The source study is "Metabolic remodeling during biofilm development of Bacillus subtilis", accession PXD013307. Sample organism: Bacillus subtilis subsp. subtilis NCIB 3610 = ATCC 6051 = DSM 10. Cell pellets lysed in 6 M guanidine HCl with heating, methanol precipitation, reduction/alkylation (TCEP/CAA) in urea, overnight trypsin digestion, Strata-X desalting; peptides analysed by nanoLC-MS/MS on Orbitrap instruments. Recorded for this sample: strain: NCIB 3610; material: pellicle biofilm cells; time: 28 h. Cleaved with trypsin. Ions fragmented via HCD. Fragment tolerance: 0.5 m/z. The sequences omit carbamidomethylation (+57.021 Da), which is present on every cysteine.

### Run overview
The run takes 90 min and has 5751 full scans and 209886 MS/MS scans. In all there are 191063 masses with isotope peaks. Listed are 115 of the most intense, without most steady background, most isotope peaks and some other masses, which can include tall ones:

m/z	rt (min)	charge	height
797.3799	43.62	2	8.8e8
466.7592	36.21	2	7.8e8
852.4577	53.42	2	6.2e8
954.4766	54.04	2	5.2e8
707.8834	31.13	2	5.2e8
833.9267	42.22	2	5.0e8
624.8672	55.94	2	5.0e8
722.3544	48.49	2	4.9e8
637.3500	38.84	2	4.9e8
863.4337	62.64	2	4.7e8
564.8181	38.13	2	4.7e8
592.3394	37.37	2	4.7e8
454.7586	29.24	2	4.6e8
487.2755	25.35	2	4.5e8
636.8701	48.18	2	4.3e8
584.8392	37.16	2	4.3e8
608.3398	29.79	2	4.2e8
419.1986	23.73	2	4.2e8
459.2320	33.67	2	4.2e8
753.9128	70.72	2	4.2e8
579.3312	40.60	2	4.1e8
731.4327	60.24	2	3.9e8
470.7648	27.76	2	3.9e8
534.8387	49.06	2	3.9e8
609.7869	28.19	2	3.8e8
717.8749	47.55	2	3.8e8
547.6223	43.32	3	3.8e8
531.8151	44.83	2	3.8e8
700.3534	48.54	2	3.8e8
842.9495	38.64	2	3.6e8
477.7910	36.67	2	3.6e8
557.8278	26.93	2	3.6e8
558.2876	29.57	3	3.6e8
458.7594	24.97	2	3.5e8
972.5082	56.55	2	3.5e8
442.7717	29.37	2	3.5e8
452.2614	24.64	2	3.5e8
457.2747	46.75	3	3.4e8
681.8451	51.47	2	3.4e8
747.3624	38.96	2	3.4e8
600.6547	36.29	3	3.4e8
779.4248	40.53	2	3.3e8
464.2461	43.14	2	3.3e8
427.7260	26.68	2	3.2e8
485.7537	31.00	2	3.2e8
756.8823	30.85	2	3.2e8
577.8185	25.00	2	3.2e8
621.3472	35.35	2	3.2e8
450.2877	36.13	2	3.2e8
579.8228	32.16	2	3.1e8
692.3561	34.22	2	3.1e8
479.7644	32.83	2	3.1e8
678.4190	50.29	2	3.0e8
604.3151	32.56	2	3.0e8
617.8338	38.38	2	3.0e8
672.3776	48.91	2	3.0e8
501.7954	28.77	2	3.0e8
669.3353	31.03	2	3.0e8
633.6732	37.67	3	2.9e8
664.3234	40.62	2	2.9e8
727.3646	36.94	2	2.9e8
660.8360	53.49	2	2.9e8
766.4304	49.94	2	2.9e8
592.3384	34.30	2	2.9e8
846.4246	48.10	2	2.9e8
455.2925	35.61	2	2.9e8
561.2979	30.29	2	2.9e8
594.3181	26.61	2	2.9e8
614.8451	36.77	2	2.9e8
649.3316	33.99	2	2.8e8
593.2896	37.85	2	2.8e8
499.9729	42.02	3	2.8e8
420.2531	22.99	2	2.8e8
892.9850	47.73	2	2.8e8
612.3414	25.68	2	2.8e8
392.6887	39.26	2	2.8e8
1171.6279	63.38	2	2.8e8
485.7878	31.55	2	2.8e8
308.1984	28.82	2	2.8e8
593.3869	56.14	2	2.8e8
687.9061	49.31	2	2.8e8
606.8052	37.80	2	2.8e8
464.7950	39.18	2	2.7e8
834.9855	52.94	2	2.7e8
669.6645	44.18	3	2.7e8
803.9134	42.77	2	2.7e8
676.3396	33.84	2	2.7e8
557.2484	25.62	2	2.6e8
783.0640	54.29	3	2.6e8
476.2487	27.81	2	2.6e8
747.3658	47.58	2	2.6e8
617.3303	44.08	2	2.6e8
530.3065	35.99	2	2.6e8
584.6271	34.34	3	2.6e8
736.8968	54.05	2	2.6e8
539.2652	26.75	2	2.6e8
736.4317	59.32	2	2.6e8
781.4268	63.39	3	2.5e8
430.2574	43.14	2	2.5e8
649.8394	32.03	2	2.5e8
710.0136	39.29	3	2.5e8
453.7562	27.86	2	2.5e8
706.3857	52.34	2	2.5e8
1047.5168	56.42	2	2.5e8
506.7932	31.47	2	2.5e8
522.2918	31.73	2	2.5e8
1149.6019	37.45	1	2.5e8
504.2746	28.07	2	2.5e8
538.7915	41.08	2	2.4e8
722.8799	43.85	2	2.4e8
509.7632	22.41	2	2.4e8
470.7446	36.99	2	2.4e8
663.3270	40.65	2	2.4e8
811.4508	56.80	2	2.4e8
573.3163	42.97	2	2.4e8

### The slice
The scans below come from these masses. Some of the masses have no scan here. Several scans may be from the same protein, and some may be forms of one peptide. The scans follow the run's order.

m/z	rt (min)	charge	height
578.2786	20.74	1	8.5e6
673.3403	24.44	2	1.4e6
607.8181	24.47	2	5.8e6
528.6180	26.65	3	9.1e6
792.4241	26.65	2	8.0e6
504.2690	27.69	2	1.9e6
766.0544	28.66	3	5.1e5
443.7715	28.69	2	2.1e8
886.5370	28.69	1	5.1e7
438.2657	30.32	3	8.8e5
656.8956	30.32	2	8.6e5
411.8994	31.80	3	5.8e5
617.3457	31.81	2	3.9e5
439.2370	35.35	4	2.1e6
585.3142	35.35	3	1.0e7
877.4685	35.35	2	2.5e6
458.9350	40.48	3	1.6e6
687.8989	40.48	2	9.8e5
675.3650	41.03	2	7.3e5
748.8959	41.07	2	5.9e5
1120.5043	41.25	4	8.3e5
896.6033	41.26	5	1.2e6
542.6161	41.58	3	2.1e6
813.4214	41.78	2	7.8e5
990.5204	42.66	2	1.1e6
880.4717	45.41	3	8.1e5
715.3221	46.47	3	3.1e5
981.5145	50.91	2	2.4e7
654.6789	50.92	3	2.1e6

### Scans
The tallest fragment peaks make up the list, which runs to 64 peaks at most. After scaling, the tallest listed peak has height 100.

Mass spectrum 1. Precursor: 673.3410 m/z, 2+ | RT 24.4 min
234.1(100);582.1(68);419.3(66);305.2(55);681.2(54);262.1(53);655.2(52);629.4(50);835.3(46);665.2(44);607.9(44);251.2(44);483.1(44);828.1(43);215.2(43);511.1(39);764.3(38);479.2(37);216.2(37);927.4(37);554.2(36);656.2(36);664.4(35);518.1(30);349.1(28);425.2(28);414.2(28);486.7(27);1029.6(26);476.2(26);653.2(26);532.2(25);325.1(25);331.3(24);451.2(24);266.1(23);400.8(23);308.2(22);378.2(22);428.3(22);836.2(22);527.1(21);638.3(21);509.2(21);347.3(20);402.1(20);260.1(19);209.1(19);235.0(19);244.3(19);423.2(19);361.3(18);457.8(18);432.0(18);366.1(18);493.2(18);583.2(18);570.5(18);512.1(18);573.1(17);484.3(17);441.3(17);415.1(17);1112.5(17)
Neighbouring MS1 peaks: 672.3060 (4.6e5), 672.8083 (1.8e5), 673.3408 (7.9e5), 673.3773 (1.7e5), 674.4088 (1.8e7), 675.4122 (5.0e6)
Candidates, best first: {"MGQGHAVFVNASK": 0.99}
Peaks accounted for: 234.1 (y2) | 305.2 (y3) | 419.3 (y4) | 518.1 (y5) | 665.2 (y6) | 764.3 (y7) | 835.3 (y8) | 486.7 (y9(2+)) | 1029.6 (y10) | 607.9 (y12(2+)) | 511.1 (b5) | 582.1 (b6) | 681.2 (b7) | 828.1 (b8) | 927.4 (b9) | 1112.5 (b11) | 493.2 (b5-18) | 664.4 (precursor-18(2+)) | 512.1 (b5 13C) | 583.2 (b6 13C) | 836.2 (y8 13C)

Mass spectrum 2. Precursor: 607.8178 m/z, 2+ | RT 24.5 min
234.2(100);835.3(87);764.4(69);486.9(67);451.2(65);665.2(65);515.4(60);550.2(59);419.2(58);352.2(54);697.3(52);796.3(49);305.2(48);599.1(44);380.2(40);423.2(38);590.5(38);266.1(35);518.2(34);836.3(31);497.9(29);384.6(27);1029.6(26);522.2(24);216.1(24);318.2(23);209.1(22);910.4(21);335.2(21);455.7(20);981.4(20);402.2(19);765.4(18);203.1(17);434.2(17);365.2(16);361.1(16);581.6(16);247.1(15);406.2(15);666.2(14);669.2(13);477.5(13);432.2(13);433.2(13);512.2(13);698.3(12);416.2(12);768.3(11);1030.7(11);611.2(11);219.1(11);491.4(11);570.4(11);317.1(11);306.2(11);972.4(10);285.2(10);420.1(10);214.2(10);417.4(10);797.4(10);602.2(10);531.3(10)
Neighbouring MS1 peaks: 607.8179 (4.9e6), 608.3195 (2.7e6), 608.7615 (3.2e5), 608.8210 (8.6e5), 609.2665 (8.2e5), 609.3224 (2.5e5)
Compared with scan 1, this peptide measures about 131.05 Da lighter. The two peak together, so the shorter may have broken off the longer in the ion source. Shared peaks include scan 1's y3, y4, y5, y6, y7, y8, y9(2+) and y10. Moved by the same mass: scan 1's b5 to 380.2 (b4 here), b6 to 451.2 (b5 here), b7 to 550.2 (b6 here), b8 to 697.3 (b7 here), b9 to 796.3 (b8 here).
Candidates, best first: {"GQGHAVFVNASK": 0.99}
Peaks accounted for: 234.2 (y2) | 305.2 (y3) | 419.2 (y4) | 518.2 (y5) | 665.2 (y6) | 764.4 (y7) | 835.3 (y8) | 972.4 (y9) | 486.9 (y9(2+)) | 1029.6 (y10) | 515.4 (y10(2+)) | 380.2 (b4) | 451.2 (b5) | 550.2 (b6) | 697.3 (b7) | 796.3 (b8) | 910.4 (b9) | 981.4 (b10) | 216.1 (y2-18) | 434.2 (b5-17) | 352.2 (a4) | 522.2 (a6) | 768.3 (a8) | 599.1 (precursor-18(2+)) | 420.1 (y4 13C) | 666.2 (y6 13C) | 698.3 (b7 13C) | 765.4 (y7 13C) | 797.4 (b8 13C) | 836.3 (y8 13C) | 1030.7 (y10 13C)

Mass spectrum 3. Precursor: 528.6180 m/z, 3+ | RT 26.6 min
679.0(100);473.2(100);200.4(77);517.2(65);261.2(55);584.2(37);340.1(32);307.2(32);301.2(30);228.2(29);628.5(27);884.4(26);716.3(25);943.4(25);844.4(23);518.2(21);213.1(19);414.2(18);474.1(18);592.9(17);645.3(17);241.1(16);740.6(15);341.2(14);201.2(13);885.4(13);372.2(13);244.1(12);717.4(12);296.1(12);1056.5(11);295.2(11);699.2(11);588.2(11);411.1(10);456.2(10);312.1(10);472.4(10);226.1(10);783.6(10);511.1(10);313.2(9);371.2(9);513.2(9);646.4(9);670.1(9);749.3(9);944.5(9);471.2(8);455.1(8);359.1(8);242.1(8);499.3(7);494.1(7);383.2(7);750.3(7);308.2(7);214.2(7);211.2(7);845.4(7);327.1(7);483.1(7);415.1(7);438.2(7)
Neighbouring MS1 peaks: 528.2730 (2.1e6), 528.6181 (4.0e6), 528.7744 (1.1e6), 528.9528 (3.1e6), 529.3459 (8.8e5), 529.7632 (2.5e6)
Candidates, best first: {"NITAQIVKQDPDNK": 0.99}
Peaks accounted for: 261.2 (y2) | 473.2 (y4) | 588.2 (y5) | 716.3 (y6) | 844.4 (y7) | 943.4 (y8) | 472.4 (y8(2+)) | 1056.5 (y9) | 592.9 (y10(2+)) | 628.5 (y11(2+)) | 679.0 (y12(2+)) | 228.2 (b2) | 740.6 (b7) | 499.3 (b9(2+)) | 244.1 (y2-17) | 455.1 (y4-18) | 456.2 (y4-17) | 699.2 (y6-17) | 211.2 (b2-17) | 312.1 (b3-17) | 383.2 (b4-17) | 301.2 (a3) | 474.1 (y4 13C) | 717.4 (y6 13C) | 845.4 (y7 13C) | 944.5 (y8 13C)

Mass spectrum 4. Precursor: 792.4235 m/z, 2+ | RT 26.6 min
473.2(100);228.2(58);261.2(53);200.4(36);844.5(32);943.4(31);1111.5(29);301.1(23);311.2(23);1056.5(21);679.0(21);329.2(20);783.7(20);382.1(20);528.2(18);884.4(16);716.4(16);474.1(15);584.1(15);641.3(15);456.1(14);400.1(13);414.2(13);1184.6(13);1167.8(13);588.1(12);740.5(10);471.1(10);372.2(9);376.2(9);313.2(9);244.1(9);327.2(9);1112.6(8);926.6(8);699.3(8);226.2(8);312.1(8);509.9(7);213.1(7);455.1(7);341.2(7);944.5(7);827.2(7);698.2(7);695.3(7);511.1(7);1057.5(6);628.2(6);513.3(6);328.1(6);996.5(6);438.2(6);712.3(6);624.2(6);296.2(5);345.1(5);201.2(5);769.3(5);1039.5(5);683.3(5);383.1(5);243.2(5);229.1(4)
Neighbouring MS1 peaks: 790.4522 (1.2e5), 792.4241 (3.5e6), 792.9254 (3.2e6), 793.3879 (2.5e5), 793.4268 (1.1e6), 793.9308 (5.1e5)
Same neutral mass as scan 3, in a different charge state and at about the same time. Shared peaks include that scan's y4, y5, y6, y7, y8, y9, y11(2+) and y12(2+).
Candidates, best first: {"NITAQIVKQDPDNK": 0.99}
Peaks accounted for: 261.2 (y2) | 376.2 (y3) | 473.2 (y4) | 588.1 (y5) | 716.4 (y6) | 844.5 (y7) | 943.4 (y8) | 1056.5 (y9) | 1184.6 (y10) | 628.2 (y11(2+)) | 679.0 (y12(2+)) | 228.2 (b2) | 329.2 (b3) | 400.1 (b4) | 528.2 (b5) | 641.3 (b6) | 740.5 (b7) | 996.5 (b9) | 1111.5 (b10) | 243.2 (y2-18) | 244.1 (y2-17) | 455.1 (y4-18) | 456.1 (y4-17) | 698.2 (y6-18) | 699.3 (y6-17) | 1039.5 (y9-17) | 311.2 (b3-18) | 382.1 (b4-18) | 624.2 (b6-17) | 301.1 (a3) | 372.2 (a4) | 712.3 (a7) | 783.7 (precursor-18(2+)) | 474.1 (y4 13C) | 944.5 (y8 13C) | 1057.5 (y9 13C) | 1112.6 (b10 13C)

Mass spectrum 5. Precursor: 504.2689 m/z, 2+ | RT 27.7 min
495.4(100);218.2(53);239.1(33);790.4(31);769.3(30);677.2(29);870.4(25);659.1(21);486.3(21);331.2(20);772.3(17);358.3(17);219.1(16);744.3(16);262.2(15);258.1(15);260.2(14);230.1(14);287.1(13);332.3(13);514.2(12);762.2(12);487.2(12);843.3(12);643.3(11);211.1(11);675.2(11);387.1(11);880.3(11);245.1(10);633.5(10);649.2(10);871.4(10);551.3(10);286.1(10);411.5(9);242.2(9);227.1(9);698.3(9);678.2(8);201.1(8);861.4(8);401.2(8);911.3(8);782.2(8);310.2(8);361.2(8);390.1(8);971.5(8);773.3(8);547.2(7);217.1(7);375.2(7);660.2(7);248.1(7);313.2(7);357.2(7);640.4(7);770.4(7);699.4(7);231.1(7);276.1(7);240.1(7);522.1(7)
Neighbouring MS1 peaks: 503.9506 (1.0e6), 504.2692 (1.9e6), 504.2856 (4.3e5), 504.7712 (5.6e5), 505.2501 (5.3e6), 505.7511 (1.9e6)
Candidates, best first: {"HTAFGYLAK": 0.99}
Peaks accounted for: 218.2 (y2) | 331.2 (y3) | 551.3 (y5) | 276.1 (y5(2+)) | 698.3 (y6) | 769.3 (y7) | 870.4 (y8) | 239.1 (b2) | 310.2 (b3) | 514.2 (b5) | 677.2 (b6) | 790.4 (b7) | 861.4 (b8) | 201.1 (y2-17) | 313.2 (y3-18) | 772.3 (b7-18) | 843.3 (b8-18) | 211.1 (a2) | 486.3 (a5) | 495.4 (precursor-18(2+)) | 678.2 (b6 13C) | 770.4 (y7 13C) | 773.3 (b7-18 13C) | 871.4 (y8 13C)

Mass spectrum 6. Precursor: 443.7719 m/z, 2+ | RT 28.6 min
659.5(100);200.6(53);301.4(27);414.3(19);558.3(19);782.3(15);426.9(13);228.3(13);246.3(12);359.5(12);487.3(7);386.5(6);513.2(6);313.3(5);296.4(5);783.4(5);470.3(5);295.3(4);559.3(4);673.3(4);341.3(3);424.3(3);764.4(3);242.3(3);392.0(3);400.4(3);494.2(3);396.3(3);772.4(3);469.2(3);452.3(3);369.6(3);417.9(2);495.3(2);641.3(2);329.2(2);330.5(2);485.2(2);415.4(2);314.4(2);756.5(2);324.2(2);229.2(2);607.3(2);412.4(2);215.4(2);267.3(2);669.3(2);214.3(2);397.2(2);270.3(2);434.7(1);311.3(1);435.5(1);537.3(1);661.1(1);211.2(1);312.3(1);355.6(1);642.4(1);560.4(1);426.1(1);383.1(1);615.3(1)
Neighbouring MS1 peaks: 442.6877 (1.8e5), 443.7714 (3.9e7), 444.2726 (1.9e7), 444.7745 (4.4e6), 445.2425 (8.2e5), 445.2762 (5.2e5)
Compared with scan 3, this peptide measures about 697.30 Da lighter. Shared peaks include scan 3's b2. Moved by the same mass, divided by the ion's charge: that scan's y8 to 246.3 (y2 here), y9 to 359.5 (y3 here), y12(2+) to 330.5 (y6(2+) here).
Candidates, best first: {"NITAQIVK": 0.99}
Peaks accounted for: 246.3 (y2) | 359.5 (y3) | 558.3 (y5) | 659.5 (y6) | 330.5 (y6(2+)) | 228.3 (b2) | 329.2 (b3) | 400.4 (b4) | 341.3 (y3-18) | 200.6 (a2) | 301.4 (a3) | 559.3 (y5 13C)

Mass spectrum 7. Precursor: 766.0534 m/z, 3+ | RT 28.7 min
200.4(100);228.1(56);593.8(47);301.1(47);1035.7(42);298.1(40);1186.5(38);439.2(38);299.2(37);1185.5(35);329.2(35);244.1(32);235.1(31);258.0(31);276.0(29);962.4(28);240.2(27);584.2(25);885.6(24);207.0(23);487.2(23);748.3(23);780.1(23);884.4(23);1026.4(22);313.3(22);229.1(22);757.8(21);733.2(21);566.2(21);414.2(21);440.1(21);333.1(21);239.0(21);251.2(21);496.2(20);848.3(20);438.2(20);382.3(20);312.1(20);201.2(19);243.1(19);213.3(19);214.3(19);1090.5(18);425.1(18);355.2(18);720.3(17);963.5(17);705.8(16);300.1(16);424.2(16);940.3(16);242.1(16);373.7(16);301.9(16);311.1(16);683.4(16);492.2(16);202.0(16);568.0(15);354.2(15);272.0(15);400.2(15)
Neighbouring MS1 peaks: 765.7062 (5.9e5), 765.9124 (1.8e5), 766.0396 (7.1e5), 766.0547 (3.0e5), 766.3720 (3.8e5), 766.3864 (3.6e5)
Compared with scan 4, the neutral mass is about 712.31 Da heavier. The peaks in common include that scan's b2, b3 and b4. Shifted by that mass: scan 4's y4 to 1185.5 (y9 here).
Candidates, best first: {"NITAQIVKQDPDNKEYYEK": 0.90}
Peaks accounted for: 439.2 (y3) | 487.2 (y7(2+)) | 1185.5 (y9) | 228.1 (b2) | 329.2 (b3) | 400.2 (b4) | 311.1 (b3-18) | 312.1 (b3-17) | 382.3 (b4-18) | 301.1 (a3)

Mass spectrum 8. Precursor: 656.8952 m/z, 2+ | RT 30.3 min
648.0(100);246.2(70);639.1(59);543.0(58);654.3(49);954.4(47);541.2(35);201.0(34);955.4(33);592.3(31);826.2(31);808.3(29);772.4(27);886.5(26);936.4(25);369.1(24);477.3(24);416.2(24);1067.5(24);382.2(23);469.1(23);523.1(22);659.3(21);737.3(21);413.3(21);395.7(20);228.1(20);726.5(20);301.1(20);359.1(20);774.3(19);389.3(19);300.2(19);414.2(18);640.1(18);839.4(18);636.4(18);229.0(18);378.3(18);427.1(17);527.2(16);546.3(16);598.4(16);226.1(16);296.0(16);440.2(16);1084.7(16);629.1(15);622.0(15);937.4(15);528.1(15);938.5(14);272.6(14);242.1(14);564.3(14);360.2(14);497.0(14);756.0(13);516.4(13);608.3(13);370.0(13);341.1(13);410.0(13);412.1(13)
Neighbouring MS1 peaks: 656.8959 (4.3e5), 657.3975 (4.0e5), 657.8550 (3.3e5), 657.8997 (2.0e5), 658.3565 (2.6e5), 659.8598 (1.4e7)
Relative to scan 6, the neutral mass is about 426.25 Da heavier. Shared peaks include that scan's y2, y3 and y6. Moved by the same mass: scan 6's b2 to 654.3 (b5 here).
Candidates, best first: {"EVK[+70.0419]NITAQIVK": 0.90}
Peaks accounted for: 246.2 (y2) | 359.1 (y3) | 659.3 (y6) | 772.4 (y7) | 886.5 (y8) | 1084.7 (y9) | 543.0 (y9(2+)) | 592.3 (y10(2+)) | 427.1 (b3) | 541.2 (b4) | 654.3 (b5) | 954.4 (b8) | 1067.5 (b9) | 228.1 (y2-18) | 737.3 (b6-18) | 808.3 (b7-18) | 936.4 (b8-18) | 201.0 (a2) | 648.0 (precursor-18(2+)) | 955.4 (b8 13C)

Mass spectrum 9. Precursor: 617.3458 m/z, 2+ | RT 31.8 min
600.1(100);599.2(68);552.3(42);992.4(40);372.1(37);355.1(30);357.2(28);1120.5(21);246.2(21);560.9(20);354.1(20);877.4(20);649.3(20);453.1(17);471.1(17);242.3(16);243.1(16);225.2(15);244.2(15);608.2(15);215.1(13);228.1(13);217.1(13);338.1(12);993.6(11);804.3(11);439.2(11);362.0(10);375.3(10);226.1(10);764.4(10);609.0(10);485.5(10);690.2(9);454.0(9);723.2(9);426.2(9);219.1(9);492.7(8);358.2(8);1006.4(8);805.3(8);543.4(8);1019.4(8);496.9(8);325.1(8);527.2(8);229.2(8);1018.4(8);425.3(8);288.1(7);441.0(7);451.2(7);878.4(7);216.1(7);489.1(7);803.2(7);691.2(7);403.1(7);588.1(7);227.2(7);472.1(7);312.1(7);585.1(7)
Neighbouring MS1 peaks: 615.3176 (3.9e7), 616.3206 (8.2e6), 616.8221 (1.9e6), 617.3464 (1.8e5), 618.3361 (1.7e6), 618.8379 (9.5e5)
Candidates, best first: {"LQDLDK[+70.0419]LYR": 0.90}
Peaks accounted for: 338.1 (y2) | 451.2 (y3) | 649.3 (y4) | 325.1 (y4(2+)) | 764.4 (y5) | 877.4 (y6) | 439.2 (y6(2+)) | 992.4 (y7) | 496.9 (y7(2+)) | 1120.5 (y8) | 560.9 (y8(2+)) | 357.2 (b3) | 585.1 (b5) | 225.2 (b2-17) | 453.1 (b4-17) | 608.2 (precursor-18(2+)) | 358.2 (b3 13C) | 993.6 (y7 13C)

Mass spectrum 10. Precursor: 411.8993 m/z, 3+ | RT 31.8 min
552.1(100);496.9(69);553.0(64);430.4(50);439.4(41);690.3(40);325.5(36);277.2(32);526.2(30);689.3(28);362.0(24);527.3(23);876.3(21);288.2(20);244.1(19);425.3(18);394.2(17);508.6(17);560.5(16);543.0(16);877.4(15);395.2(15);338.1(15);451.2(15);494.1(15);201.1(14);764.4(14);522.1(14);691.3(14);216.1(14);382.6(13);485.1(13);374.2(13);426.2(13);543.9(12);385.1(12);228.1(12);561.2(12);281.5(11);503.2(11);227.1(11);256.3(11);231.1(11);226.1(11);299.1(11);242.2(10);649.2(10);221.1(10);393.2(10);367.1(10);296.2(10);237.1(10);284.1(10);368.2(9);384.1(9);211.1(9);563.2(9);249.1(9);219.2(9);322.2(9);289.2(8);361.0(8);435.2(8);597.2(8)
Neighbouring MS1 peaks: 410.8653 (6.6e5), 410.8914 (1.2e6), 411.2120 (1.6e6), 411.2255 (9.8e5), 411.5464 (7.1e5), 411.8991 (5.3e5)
Same neutral mass as scan 9, at another charge and at about the same time. The peaks in common include scan 9's y2, y3, y4, y4(2+), y5, y6(2+) and y7(2+).
Candidates, best first: {"LQDLDK[+70.0419]LYR": 0.90}
Peaks accounted for: 338.1 (y2) | 451.2 (y3) | 649.2 (y4) | 325.5 (y4(2+)) | 764.4 (y5) | 382.6 (y5(2+)) | 439.4 (y6(2+)) | 496.9 (y7(2+)) | 242.2 (b2) | 430.4 (y6-18(2+))

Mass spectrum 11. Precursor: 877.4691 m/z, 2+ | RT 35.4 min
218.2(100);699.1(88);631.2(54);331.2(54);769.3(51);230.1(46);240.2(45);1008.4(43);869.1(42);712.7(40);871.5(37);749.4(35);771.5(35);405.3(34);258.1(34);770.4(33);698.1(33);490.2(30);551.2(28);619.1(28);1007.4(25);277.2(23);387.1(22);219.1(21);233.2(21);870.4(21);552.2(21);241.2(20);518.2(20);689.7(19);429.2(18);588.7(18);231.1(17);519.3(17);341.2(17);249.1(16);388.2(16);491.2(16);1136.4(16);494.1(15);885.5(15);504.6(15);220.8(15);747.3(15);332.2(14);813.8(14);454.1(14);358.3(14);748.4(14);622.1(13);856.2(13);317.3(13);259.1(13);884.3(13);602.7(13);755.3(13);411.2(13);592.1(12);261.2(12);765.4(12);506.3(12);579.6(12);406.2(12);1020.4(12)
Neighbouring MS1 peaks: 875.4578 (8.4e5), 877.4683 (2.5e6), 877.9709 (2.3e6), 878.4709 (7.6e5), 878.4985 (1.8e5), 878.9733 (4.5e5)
Relative to scan 5, the neutral mass is about 746.40 Da heavier. Recurring here: scan 5's y2, y3, y5, y6 and y7.
Candidates, best first: {"KEFITQHTAFGYLAK": 0.99}
Peaks accounted for: 218.2 (y2) | 331.2 (y3) | 494.1 (y4) | 551.2 (y5) | 698.1 (y6) | 769.3 (y7) | 1007.4 (y9) | 749.4 (y13(2+)) | 258.1 (b2) | 405.3 (b3) | 518.2 (b4) | 747.3 (b6) | 884.3 (b7) | 240.2 (b2-18) | 387.1 (b3-18) | 230.1 (a2) | 619.1 (b5 or y11(2+)) | 406.2 (b3 13C)

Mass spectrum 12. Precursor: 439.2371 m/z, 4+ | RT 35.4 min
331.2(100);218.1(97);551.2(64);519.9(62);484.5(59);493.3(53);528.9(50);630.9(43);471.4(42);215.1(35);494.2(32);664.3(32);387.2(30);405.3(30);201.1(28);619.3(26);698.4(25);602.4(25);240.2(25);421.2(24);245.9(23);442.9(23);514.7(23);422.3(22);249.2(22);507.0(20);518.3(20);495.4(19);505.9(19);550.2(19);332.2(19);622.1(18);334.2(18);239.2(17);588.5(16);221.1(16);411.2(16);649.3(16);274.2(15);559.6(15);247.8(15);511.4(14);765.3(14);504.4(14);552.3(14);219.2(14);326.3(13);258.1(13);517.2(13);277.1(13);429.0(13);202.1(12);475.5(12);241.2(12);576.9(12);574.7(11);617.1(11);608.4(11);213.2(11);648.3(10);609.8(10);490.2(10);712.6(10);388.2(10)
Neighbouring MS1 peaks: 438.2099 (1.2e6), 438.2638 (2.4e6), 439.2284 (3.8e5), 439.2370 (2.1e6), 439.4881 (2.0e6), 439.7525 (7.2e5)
Same neutral mass as scan 11, at another charge and at about the same time. Shared peaks include scan 11's b2, b3, b4, y2, y3, y5 and y6.
Candidates, best first: {"KEFITQHTAFGYLAK": 0.99}
Peaks accounted for: 218.1 (y2) | 331.2 (y3) | 551.2 (y5) | 698.4 (y6) | 504.4 (y9(2+)) | 258.1 (b2) | 405.3 (b3) | 518.3 (b4) | 619.3 (b5) | 442.9 (b7(2+)) | 493.3 (b8(2+)) | 528.9 (b9(2+)) | 630.9 (b11(2+)) | 712.6 (b12(2+)) | 387.2 (b3-18) | 519.9 (b9-18(2+)) | 388.2 (b3-18 13C) | 552.3 (y5 13C)

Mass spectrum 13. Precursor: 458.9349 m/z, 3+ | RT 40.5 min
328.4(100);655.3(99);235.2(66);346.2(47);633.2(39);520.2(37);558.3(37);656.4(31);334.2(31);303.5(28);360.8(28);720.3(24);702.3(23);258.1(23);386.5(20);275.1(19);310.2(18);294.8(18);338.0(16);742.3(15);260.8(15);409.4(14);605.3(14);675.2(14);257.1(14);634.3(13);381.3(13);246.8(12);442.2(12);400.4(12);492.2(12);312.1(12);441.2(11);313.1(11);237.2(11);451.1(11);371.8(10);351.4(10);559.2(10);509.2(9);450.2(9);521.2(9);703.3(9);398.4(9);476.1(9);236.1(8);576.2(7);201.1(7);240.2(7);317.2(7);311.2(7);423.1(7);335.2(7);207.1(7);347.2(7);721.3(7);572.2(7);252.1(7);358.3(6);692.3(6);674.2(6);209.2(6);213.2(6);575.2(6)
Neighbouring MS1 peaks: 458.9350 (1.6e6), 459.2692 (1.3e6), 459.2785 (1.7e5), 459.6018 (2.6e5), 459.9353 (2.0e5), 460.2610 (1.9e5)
Candidates, best first: {"PHVWLSPVLAQK": 0.99}
Peaks accounted for: 275.1 (y2) | 346.2 (y3) | 558.3 (y5) | 655.3 (y6) | 328.4 (y6(2+)) | 742.3 (y7) | 371.8 (y7(2+)) | 235.2 (b2) | 334.2 (b3) | 520.2 (b4) | 260.8 (b4(2+)) | 633.2 (b5) | 720.3 (b6) | 360.8 (b6(2+)) | 409.4 (b7(2+)) | 257.1 (y2-18) | 441.2 (y4-18) | 442.2 (y4-17) | 702.3 (b6-18) | 207.1 (a2) | 492.2 (a4) | 605.3 (a5) | 559.2 (y5 13C) | 634.3 (b5 13C) | 656.4 (y6 13C) | 703.3 (b6-18 13C) | 721.3 (b6 13C)

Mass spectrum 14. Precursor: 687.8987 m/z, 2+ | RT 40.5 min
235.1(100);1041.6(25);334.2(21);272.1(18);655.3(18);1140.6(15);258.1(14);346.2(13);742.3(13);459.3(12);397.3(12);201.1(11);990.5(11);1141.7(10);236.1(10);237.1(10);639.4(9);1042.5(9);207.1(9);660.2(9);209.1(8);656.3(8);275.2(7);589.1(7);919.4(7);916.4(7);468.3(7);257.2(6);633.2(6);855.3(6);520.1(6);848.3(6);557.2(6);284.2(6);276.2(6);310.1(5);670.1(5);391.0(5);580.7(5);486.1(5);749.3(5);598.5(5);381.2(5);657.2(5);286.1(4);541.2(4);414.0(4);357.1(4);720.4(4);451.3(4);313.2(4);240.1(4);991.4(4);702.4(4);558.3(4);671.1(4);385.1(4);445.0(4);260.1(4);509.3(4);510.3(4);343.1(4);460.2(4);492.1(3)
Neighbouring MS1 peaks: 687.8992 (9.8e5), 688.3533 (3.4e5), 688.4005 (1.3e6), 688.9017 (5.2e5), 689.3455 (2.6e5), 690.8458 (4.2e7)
The same neutral mass as scan 13, in a different charge state and at about the same time. Recurring here: scan 13's b3, b4, b5, b6, y2, y3, y6 and y7.
Candidates, best first: {"PHVWLSPVLAQK": 0.99}
Peaks accounted for: 275.2 (y2) | 346.2 (y3) | 459.3 (y4) | 655.3 (y6) | 742.3 (y7) | 1041.6 (y9) | 1140.6 (y10) | 639.4 (y11(2+)) | 235.1 (b2) | 334.2 (b3) | 520.1 (b4) | 633.2 (b5) | 720.4 (b6) | 916.4 (b8) | 257.2 (y2-18) | 258.1 (y2-17) | 702.4 (b6-18) | 207.1 (a2) | 460.2 (y4 13C) | 656.3 (y6 13C) | 1042.5 (y9 13C) | 1141.7 (y10 13C)

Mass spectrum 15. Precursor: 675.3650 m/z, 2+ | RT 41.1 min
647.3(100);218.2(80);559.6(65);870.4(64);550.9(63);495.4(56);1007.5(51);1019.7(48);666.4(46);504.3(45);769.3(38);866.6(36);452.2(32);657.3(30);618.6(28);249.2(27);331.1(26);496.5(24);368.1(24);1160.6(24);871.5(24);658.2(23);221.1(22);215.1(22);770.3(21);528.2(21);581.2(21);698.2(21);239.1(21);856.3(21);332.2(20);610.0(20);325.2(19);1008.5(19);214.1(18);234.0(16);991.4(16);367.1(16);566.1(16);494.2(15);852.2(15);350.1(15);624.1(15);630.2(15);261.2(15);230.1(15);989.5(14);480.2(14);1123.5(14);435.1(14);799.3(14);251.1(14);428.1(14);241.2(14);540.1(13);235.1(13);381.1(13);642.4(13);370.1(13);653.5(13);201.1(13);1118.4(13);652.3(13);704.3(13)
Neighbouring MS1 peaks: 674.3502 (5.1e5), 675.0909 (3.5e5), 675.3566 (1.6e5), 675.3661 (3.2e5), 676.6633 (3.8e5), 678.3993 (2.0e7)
Compared with scan 5, this peptide measures about 342.19 Da heavier. Recurring here: that scan's y2, y3, y6, y7 and y8. Moved by the same mass: that scan's b2 to 581.2 (b5 here), b3 to 652.3 (b6 here), b5 to 856.3 (b8 here).
Candidates, best first: {"ITQHTAFGYLAK": 0.99}
Peaks accounted for: 218.2 (y2) | 331.1 (y3) | 494.2 (y4) | 698.2 (y6) | 769.3 (y7) | 870.4 (y8) | 1007.5 (y9) | 504.3 (y9(2+)) | 215.1 (b2) | 480.2 (b4) | 581.2 (b5) | 652.3 (b6) | 799.3 (b7) | 856.3 (b8) | 201.1 (y2-17) | 989.5 (y9-18) | 325.2 (b3-18) | 991.4 (a9) | 666.4 (precursor-18(2+)) | 770.3 (y7 13C) | 871.5 (y8 13C) | 1008.5 (y9 13C)

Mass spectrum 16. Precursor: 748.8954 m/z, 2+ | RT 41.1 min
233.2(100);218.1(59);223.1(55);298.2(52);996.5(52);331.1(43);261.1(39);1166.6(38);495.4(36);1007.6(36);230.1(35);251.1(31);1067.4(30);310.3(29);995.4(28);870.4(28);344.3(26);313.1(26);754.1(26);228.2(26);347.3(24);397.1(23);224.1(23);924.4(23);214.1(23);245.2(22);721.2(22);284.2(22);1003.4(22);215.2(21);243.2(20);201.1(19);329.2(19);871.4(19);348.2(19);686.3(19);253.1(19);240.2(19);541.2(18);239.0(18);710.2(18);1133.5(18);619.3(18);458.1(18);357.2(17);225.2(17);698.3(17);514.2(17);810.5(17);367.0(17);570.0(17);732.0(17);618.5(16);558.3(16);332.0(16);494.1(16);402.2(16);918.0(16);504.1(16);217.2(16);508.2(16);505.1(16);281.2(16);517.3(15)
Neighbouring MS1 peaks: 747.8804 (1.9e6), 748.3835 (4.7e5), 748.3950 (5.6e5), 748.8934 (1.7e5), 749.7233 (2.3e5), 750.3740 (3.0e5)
Compared with scan 15, this peptide measures about 147.06 Da heavier. The peaks in common include scan 15's y2, y3, y4, y6, y8 and y9. Shifted by that mass: scan 15's b8 to 1003.4 (b9 here).
Candidates, best first: {"FITQHTAFGYLAK": 0.90}
Peaks accounted for: 218.1 (y2) | 331.1 (y3) | 494.1 (y4) | 698.3 (y6) | 870.4 (y8) | 1007.6 (y9) | 261.1 (b2) | 1003.4 (b9) | 1166.6 (b10) | 201.1 (y2-17) | 243.2 (b2-18) | 344.3 (b3-18) | 233.2 (a2) | 871.4 (y8 13C)

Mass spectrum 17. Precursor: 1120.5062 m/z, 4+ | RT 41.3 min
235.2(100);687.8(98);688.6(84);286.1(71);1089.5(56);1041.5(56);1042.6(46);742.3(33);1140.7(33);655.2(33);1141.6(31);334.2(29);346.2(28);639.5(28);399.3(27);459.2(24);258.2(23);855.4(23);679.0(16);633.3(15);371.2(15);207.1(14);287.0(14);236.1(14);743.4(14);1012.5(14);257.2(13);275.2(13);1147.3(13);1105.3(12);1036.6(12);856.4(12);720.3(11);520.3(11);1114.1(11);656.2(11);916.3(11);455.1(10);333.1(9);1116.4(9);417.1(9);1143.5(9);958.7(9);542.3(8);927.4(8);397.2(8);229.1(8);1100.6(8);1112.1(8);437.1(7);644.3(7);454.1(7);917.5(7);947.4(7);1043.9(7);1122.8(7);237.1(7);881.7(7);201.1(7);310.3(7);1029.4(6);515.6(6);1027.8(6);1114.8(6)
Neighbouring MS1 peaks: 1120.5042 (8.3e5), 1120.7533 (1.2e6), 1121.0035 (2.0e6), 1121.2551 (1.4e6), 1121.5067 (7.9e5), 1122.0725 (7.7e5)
Relative to scan 13, this peptide measures about 3104.21 Da heavier. Shared peaks include scan 13's y2, y3, y6 and y7.
Candidates, best first: {"GIDLMEGSEEEHEEHDHGEHEHSHAMDPHVWLSPVLAQK": 0.90}
Peaks accounted for: 275.2 (y2) | 346.2 (y3) | 459.2 (y4) | 655.2 (y6) | 742.3 (y7) | 855.4 (y8) | 1041.5 (y9) | 1140.7 (y10) | 639.5 (y11(2+)) | 687.8 (y12(2+)) | 958.7 (y17(2+)) | 286.1 (b3) | 399.3 (b4) | 371.2 (a4) | 258.2 (a3 or y2-17) | 656.2 (y6 13C) | 743.4 (y7 13C) | 856.4 (y8 13C) | 1042.6 (y9 13C)

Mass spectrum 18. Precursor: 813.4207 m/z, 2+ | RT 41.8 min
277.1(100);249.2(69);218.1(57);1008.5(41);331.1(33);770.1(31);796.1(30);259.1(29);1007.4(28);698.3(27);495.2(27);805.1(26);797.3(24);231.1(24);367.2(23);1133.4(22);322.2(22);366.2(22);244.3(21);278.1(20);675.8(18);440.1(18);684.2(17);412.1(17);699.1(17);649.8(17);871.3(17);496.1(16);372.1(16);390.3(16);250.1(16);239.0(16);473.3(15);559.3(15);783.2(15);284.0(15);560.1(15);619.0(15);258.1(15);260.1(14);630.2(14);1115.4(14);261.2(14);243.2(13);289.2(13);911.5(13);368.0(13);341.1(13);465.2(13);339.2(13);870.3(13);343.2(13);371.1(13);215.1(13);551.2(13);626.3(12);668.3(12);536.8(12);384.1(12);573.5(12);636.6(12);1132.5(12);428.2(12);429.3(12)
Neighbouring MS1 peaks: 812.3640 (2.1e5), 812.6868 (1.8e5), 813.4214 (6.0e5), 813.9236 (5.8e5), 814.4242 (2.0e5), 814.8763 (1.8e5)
Against scan 12, this peptide measures about 128.09 Da lighter. The peaks in common include that scan's y2, y3, y5 and y6. Shifted by that mass: scan 12's b3 to 277.1 (b2 here).
Candidates, best first: {"EFITQHTAFGYLAK": 0.99}
Peaks accounted for: 218.1 (y2) | 331.1 (y3) | 551.2 (y5) | 698.3 (y6) | 870.3 (y8) | 1007.4 (y9) | 277.1 (b2) | 1132.5 (b10) | 259.1 (b2-18) | 372.1 (b3-18) | 473.3 (b4-18) | 1115.4 (b10-17) | 249.2 (a2)

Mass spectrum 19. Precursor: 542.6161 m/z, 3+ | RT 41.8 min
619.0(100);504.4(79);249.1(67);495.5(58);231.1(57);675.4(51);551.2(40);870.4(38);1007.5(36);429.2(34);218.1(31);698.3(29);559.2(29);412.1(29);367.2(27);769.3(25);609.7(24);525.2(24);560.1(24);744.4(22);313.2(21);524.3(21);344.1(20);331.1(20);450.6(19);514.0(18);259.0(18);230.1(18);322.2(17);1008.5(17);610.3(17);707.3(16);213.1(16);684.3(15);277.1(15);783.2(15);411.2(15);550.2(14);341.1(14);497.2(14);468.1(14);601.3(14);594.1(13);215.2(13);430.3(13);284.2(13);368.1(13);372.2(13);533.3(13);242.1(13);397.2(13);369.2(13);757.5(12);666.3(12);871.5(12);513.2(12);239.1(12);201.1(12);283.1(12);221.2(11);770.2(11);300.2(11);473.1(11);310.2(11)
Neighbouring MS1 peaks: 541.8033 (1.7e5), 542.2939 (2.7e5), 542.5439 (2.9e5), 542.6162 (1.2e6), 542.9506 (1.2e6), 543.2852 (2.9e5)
Same neutral mass as scan 18, at another charge and at about the same time. Recurring here: scan 18's y2, y3, y5, y6, y8 and y9.
Candidates, best first: {"EFITQHTAFGYLAK": 0.99}
Peaks accounted for: 218.1 (y2) | 331.1 (y3) | 551.2 (y5) | 698.3 (y6) | 769.3 (y7) | 870.4 (y8) | 1007.5 (y9) | 504.4 (y9(2+)) | 619.0 (y11(2+)) | 675.4 (y12(2+)) | 429.2 (b7(2+)) | 259.0 (b2-18) | 249.1 (a2) | 770.2 (y7 13C) | 871.5 (y8 13C) | 1008.5 (y9 13C)

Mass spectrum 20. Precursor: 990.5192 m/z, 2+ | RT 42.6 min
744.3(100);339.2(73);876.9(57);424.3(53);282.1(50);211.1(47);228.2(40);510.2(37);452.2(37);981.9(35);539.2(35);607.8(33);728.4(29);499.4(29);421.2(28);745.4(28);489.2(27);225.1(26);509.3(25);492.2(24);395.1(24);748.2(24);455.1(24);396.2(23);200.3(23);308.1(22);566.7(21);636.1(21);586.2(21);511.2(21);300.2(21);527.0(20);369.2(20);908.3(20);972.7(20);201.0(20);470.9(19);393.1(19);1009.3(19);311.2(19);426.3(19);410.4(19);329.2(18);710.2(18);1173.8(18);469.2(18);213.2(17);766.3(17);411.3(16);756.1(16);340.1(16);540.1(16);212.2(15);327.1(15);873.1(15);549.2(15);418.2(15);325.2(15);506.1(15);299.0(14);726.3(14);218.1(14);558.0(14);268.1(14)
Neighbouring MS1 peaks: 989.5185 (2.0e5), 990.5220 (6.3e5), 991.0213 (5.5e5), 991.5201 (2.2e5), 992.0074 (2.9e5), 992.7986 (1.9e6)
Candidates, best first: {"QVPIAGLSPDQ[+0.9840]EPSAASLAK": 0.90}
Peaks accounted for: 218.1 (y2) | 418.2 (y4) | 489.2 (y5) | 744.3 (y8) | 607.8 (y12(2+)) | 876.9 (y18(2+)) | 228.2 (b2) | 325.2 (b3) | 509.3 (b5) | 766.3 (b8) | 726.3 (y8-18) | 211.1 (b2-17) | 308.1 (b3-17) | 421.2 (b4-17) | 492.2 (b5-17) | 549.2 (b6-17) | 410.4 (a4) | 981.9 (precursor-18(2+)) | 745.4 (y8 13C)

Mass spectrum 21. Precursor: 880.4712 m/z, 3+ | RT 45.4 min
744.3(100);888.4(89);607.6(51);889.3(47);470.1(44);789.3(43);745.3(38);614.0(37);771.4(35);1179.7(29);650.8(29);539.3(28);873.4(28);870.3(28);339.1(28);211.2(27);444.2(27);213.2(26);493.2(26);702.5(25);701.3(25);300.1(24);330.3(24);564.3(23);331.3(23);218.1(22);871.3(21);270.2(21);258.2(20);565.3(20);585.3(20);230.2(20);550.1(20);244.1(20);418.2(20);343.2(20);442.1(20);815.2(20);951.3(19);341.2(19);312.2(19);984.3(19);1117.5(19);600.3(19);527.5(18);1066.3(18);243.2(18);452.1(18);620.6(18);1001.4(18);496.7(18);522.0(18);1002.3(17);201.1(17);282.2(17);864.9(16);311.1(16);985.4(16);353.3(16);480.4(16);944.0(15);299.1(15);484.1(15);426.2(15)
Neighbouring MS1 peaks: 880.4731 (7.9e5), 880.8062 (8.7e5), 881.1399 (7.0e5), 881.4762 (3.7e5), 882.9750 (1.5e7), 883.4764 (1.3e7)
Against scan 20, this peptide measures about 659.37 Da heavier. Shared peaks include that scan's y2, y4, y8 and y12(2+).
Candidates, best first: {"EYGLK[+70.0419]QVPIAGLSPDQEPSAASLAK": 0.65, "something else": 0.35}
Peaks accounted for: 218.1 (y2) | 418.2 (y4) | 744.3 (y8) | 873.4 (y9) | 1001.4 (y10) | 607.6 (y12(2+)) | 650.8 (y13(2+)) | 771.4 (y16(2+)) | 789.3 (b6) | 888.4 (b7) | 493.2 (b8(2+)) | 585.3 (b10(2+)) | 614.0 (b11(2+)) | 201.1 (y2-17) | 870.3 (b7-18) | 745.3 (y8 13C) | 889.3 (b7 13C)

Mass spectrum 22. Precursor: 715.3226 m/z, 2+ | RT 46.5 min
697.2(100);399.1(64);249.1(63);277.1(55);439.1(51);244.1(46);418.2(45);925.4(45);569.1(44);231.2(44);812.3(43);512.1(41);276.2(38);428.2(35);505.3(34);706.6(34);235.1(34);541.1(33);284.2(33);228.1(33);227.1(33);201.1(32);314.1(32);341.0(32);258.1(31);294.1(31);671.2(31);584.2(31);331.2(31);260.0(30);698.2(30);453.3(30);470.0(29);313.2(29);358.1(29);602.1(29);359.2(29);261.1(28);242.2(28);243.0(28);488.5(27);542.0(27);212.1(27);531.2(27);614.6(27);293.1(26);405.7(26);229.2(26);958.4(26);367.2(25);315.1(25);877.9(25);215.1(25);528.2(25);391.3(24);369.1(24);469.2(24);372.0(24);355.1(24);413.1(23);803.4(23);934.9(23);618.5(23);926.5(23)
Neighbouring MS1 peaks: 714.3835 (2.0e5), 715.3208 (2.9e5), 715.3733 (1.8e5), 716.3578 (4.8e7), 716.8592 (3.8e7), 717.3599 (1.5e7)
Candidates, best first: {"QDPDNKEYYEK via the M+1 peak": 0.95}
Peaks accounted for: 276.2 (y2) | 439.1 (y3) | 602.1 (y4) | 244.1 (b2) | 341.0 (b3) | 227.1 (b2-17) | 313.2 (a3)

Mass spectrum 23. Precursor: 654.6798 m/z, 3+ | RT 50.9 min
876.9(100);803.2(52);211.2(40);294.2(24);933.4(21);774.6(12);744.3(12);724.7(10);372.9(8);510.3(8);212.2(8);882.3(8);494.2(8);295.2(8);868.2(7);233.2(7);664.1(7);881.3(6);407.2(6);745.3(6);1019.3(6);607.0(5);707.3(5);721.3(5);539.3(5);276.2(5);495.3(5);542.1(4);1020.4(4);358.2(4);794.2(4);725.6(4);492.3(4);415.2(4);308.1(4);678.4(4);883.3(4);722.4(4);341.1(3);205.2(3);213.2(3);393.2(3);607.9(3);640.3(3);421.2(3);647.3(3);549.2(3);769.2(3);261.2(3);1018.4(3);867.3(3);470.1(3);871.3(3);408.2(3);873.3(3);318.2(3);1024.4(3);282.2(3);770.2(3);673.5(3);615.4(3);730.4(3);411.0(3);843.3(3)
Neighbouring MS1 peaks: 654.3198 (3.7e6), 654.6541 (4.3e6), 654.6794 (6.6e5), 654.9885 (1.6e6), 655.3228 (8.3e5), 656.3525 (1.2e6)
Candidates, best first: {"[-17.0265]-QVPIAGLSPDQEPSAASLAK": 0.90}
Peaks accounted for: 647.3 (y7) | 744.3 (y8) | 372.9 (y8(2+)) | 707.3 (y14(2+)) | 876.9 (y18(2+)) | 211.2 (b2) | 308.1 (b3) | 421.2 (b4) | 492.3 (b5) | 549.2 (b6) | 745.3 (y8 13C)

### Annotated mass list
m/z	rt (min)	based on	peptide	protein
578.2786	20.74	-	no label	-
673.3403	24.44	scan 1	MGQGHAVFVNASK	znuA
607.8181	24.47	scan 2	GQGHAVFVNASK	znuA
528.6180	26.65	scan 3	NITAQIVKQDPDNK	znuA
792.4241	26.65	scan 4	NITAQIVKQDPDNK	znuA
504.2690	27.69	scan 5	HTAFGYLAK	znuA
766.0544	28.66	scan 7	NITAQIVKQDPDNKEYYEK	znuA
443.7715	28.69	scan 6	NITAQIVK	znuA
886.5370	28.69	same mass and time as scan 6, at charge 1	NITAQIVK	znuA
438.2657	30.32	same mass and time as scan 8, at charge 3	EVK[+70.0419]NITAQIVK	znuA
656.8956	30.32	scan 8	EVK[+70.0419]NITAQIVK	znuA
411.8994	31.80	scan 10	LQDLDK[+70.0419]LYR	znuA
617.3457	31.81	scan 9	LQDLDK[+70.0419]LYR	znuA
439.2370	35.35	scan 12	KEFITQHTAFGYLAK	znuA
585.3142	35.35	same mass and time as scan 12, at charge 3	KEFITQHTAFGYLAK	znuA
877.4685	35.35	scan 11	KEFITQHTAFGYLAK	znuA
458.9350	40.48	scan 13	PHVWLSPVLAQK	znuA
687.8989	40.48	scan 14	PHVWLSPVLAQK	znuA
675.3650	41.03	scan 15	ITQHTAFGYLAK	znuA
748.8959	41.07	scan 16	FITQHTAFGYLAK	znuA
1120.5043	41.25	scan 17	GIDLMEGSEEEHEEHDHGEHEHSHAMDPHVWLSPVLAQK	znuA
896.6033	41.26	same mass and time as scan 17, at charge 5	GIDLMEGSEEEHEEHDHGEHEHSHAMDPHVWLSPVLAQK	znuA
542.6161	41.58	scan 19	EFITQHTAFGYLAK	znuA
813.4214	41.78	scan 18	EFITQHTAFGYLAK	znuA
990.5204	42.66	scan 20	QVPIAGLSPDQ[+0.9840]EPSAASLAK	znuA
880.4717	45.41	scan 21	EYGLK[+70.0419]QVPIAGLSPDQEPSAASLAK (uncertain)	znuA, if the peptide is right
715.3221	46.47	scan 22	QDPDNKEYYEK via the M+1 peak	znuA
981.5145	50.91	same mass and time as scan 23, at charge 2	[-17.0265]-QVPIAGLSPDQEPSAASLAK	znuA
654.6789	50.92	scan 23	[-17.0265]-QVPIAGLSPDQEPSAASLAK	znuA

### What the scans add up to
- Scans 1, 2, 3, 4, 5, 6, 7, 8, 9, 10, 11, 12, 13, 14, 15, 16, 17, 18, 19, 20, 22 and 23: 16 peptides of High-affinity zinc uptake system protein ZnuA (znuA, O34966). These scans cover residues 107-180, 189-197, 206-220 and 226-245 of its 319 residues. Scan 21 may belong here too.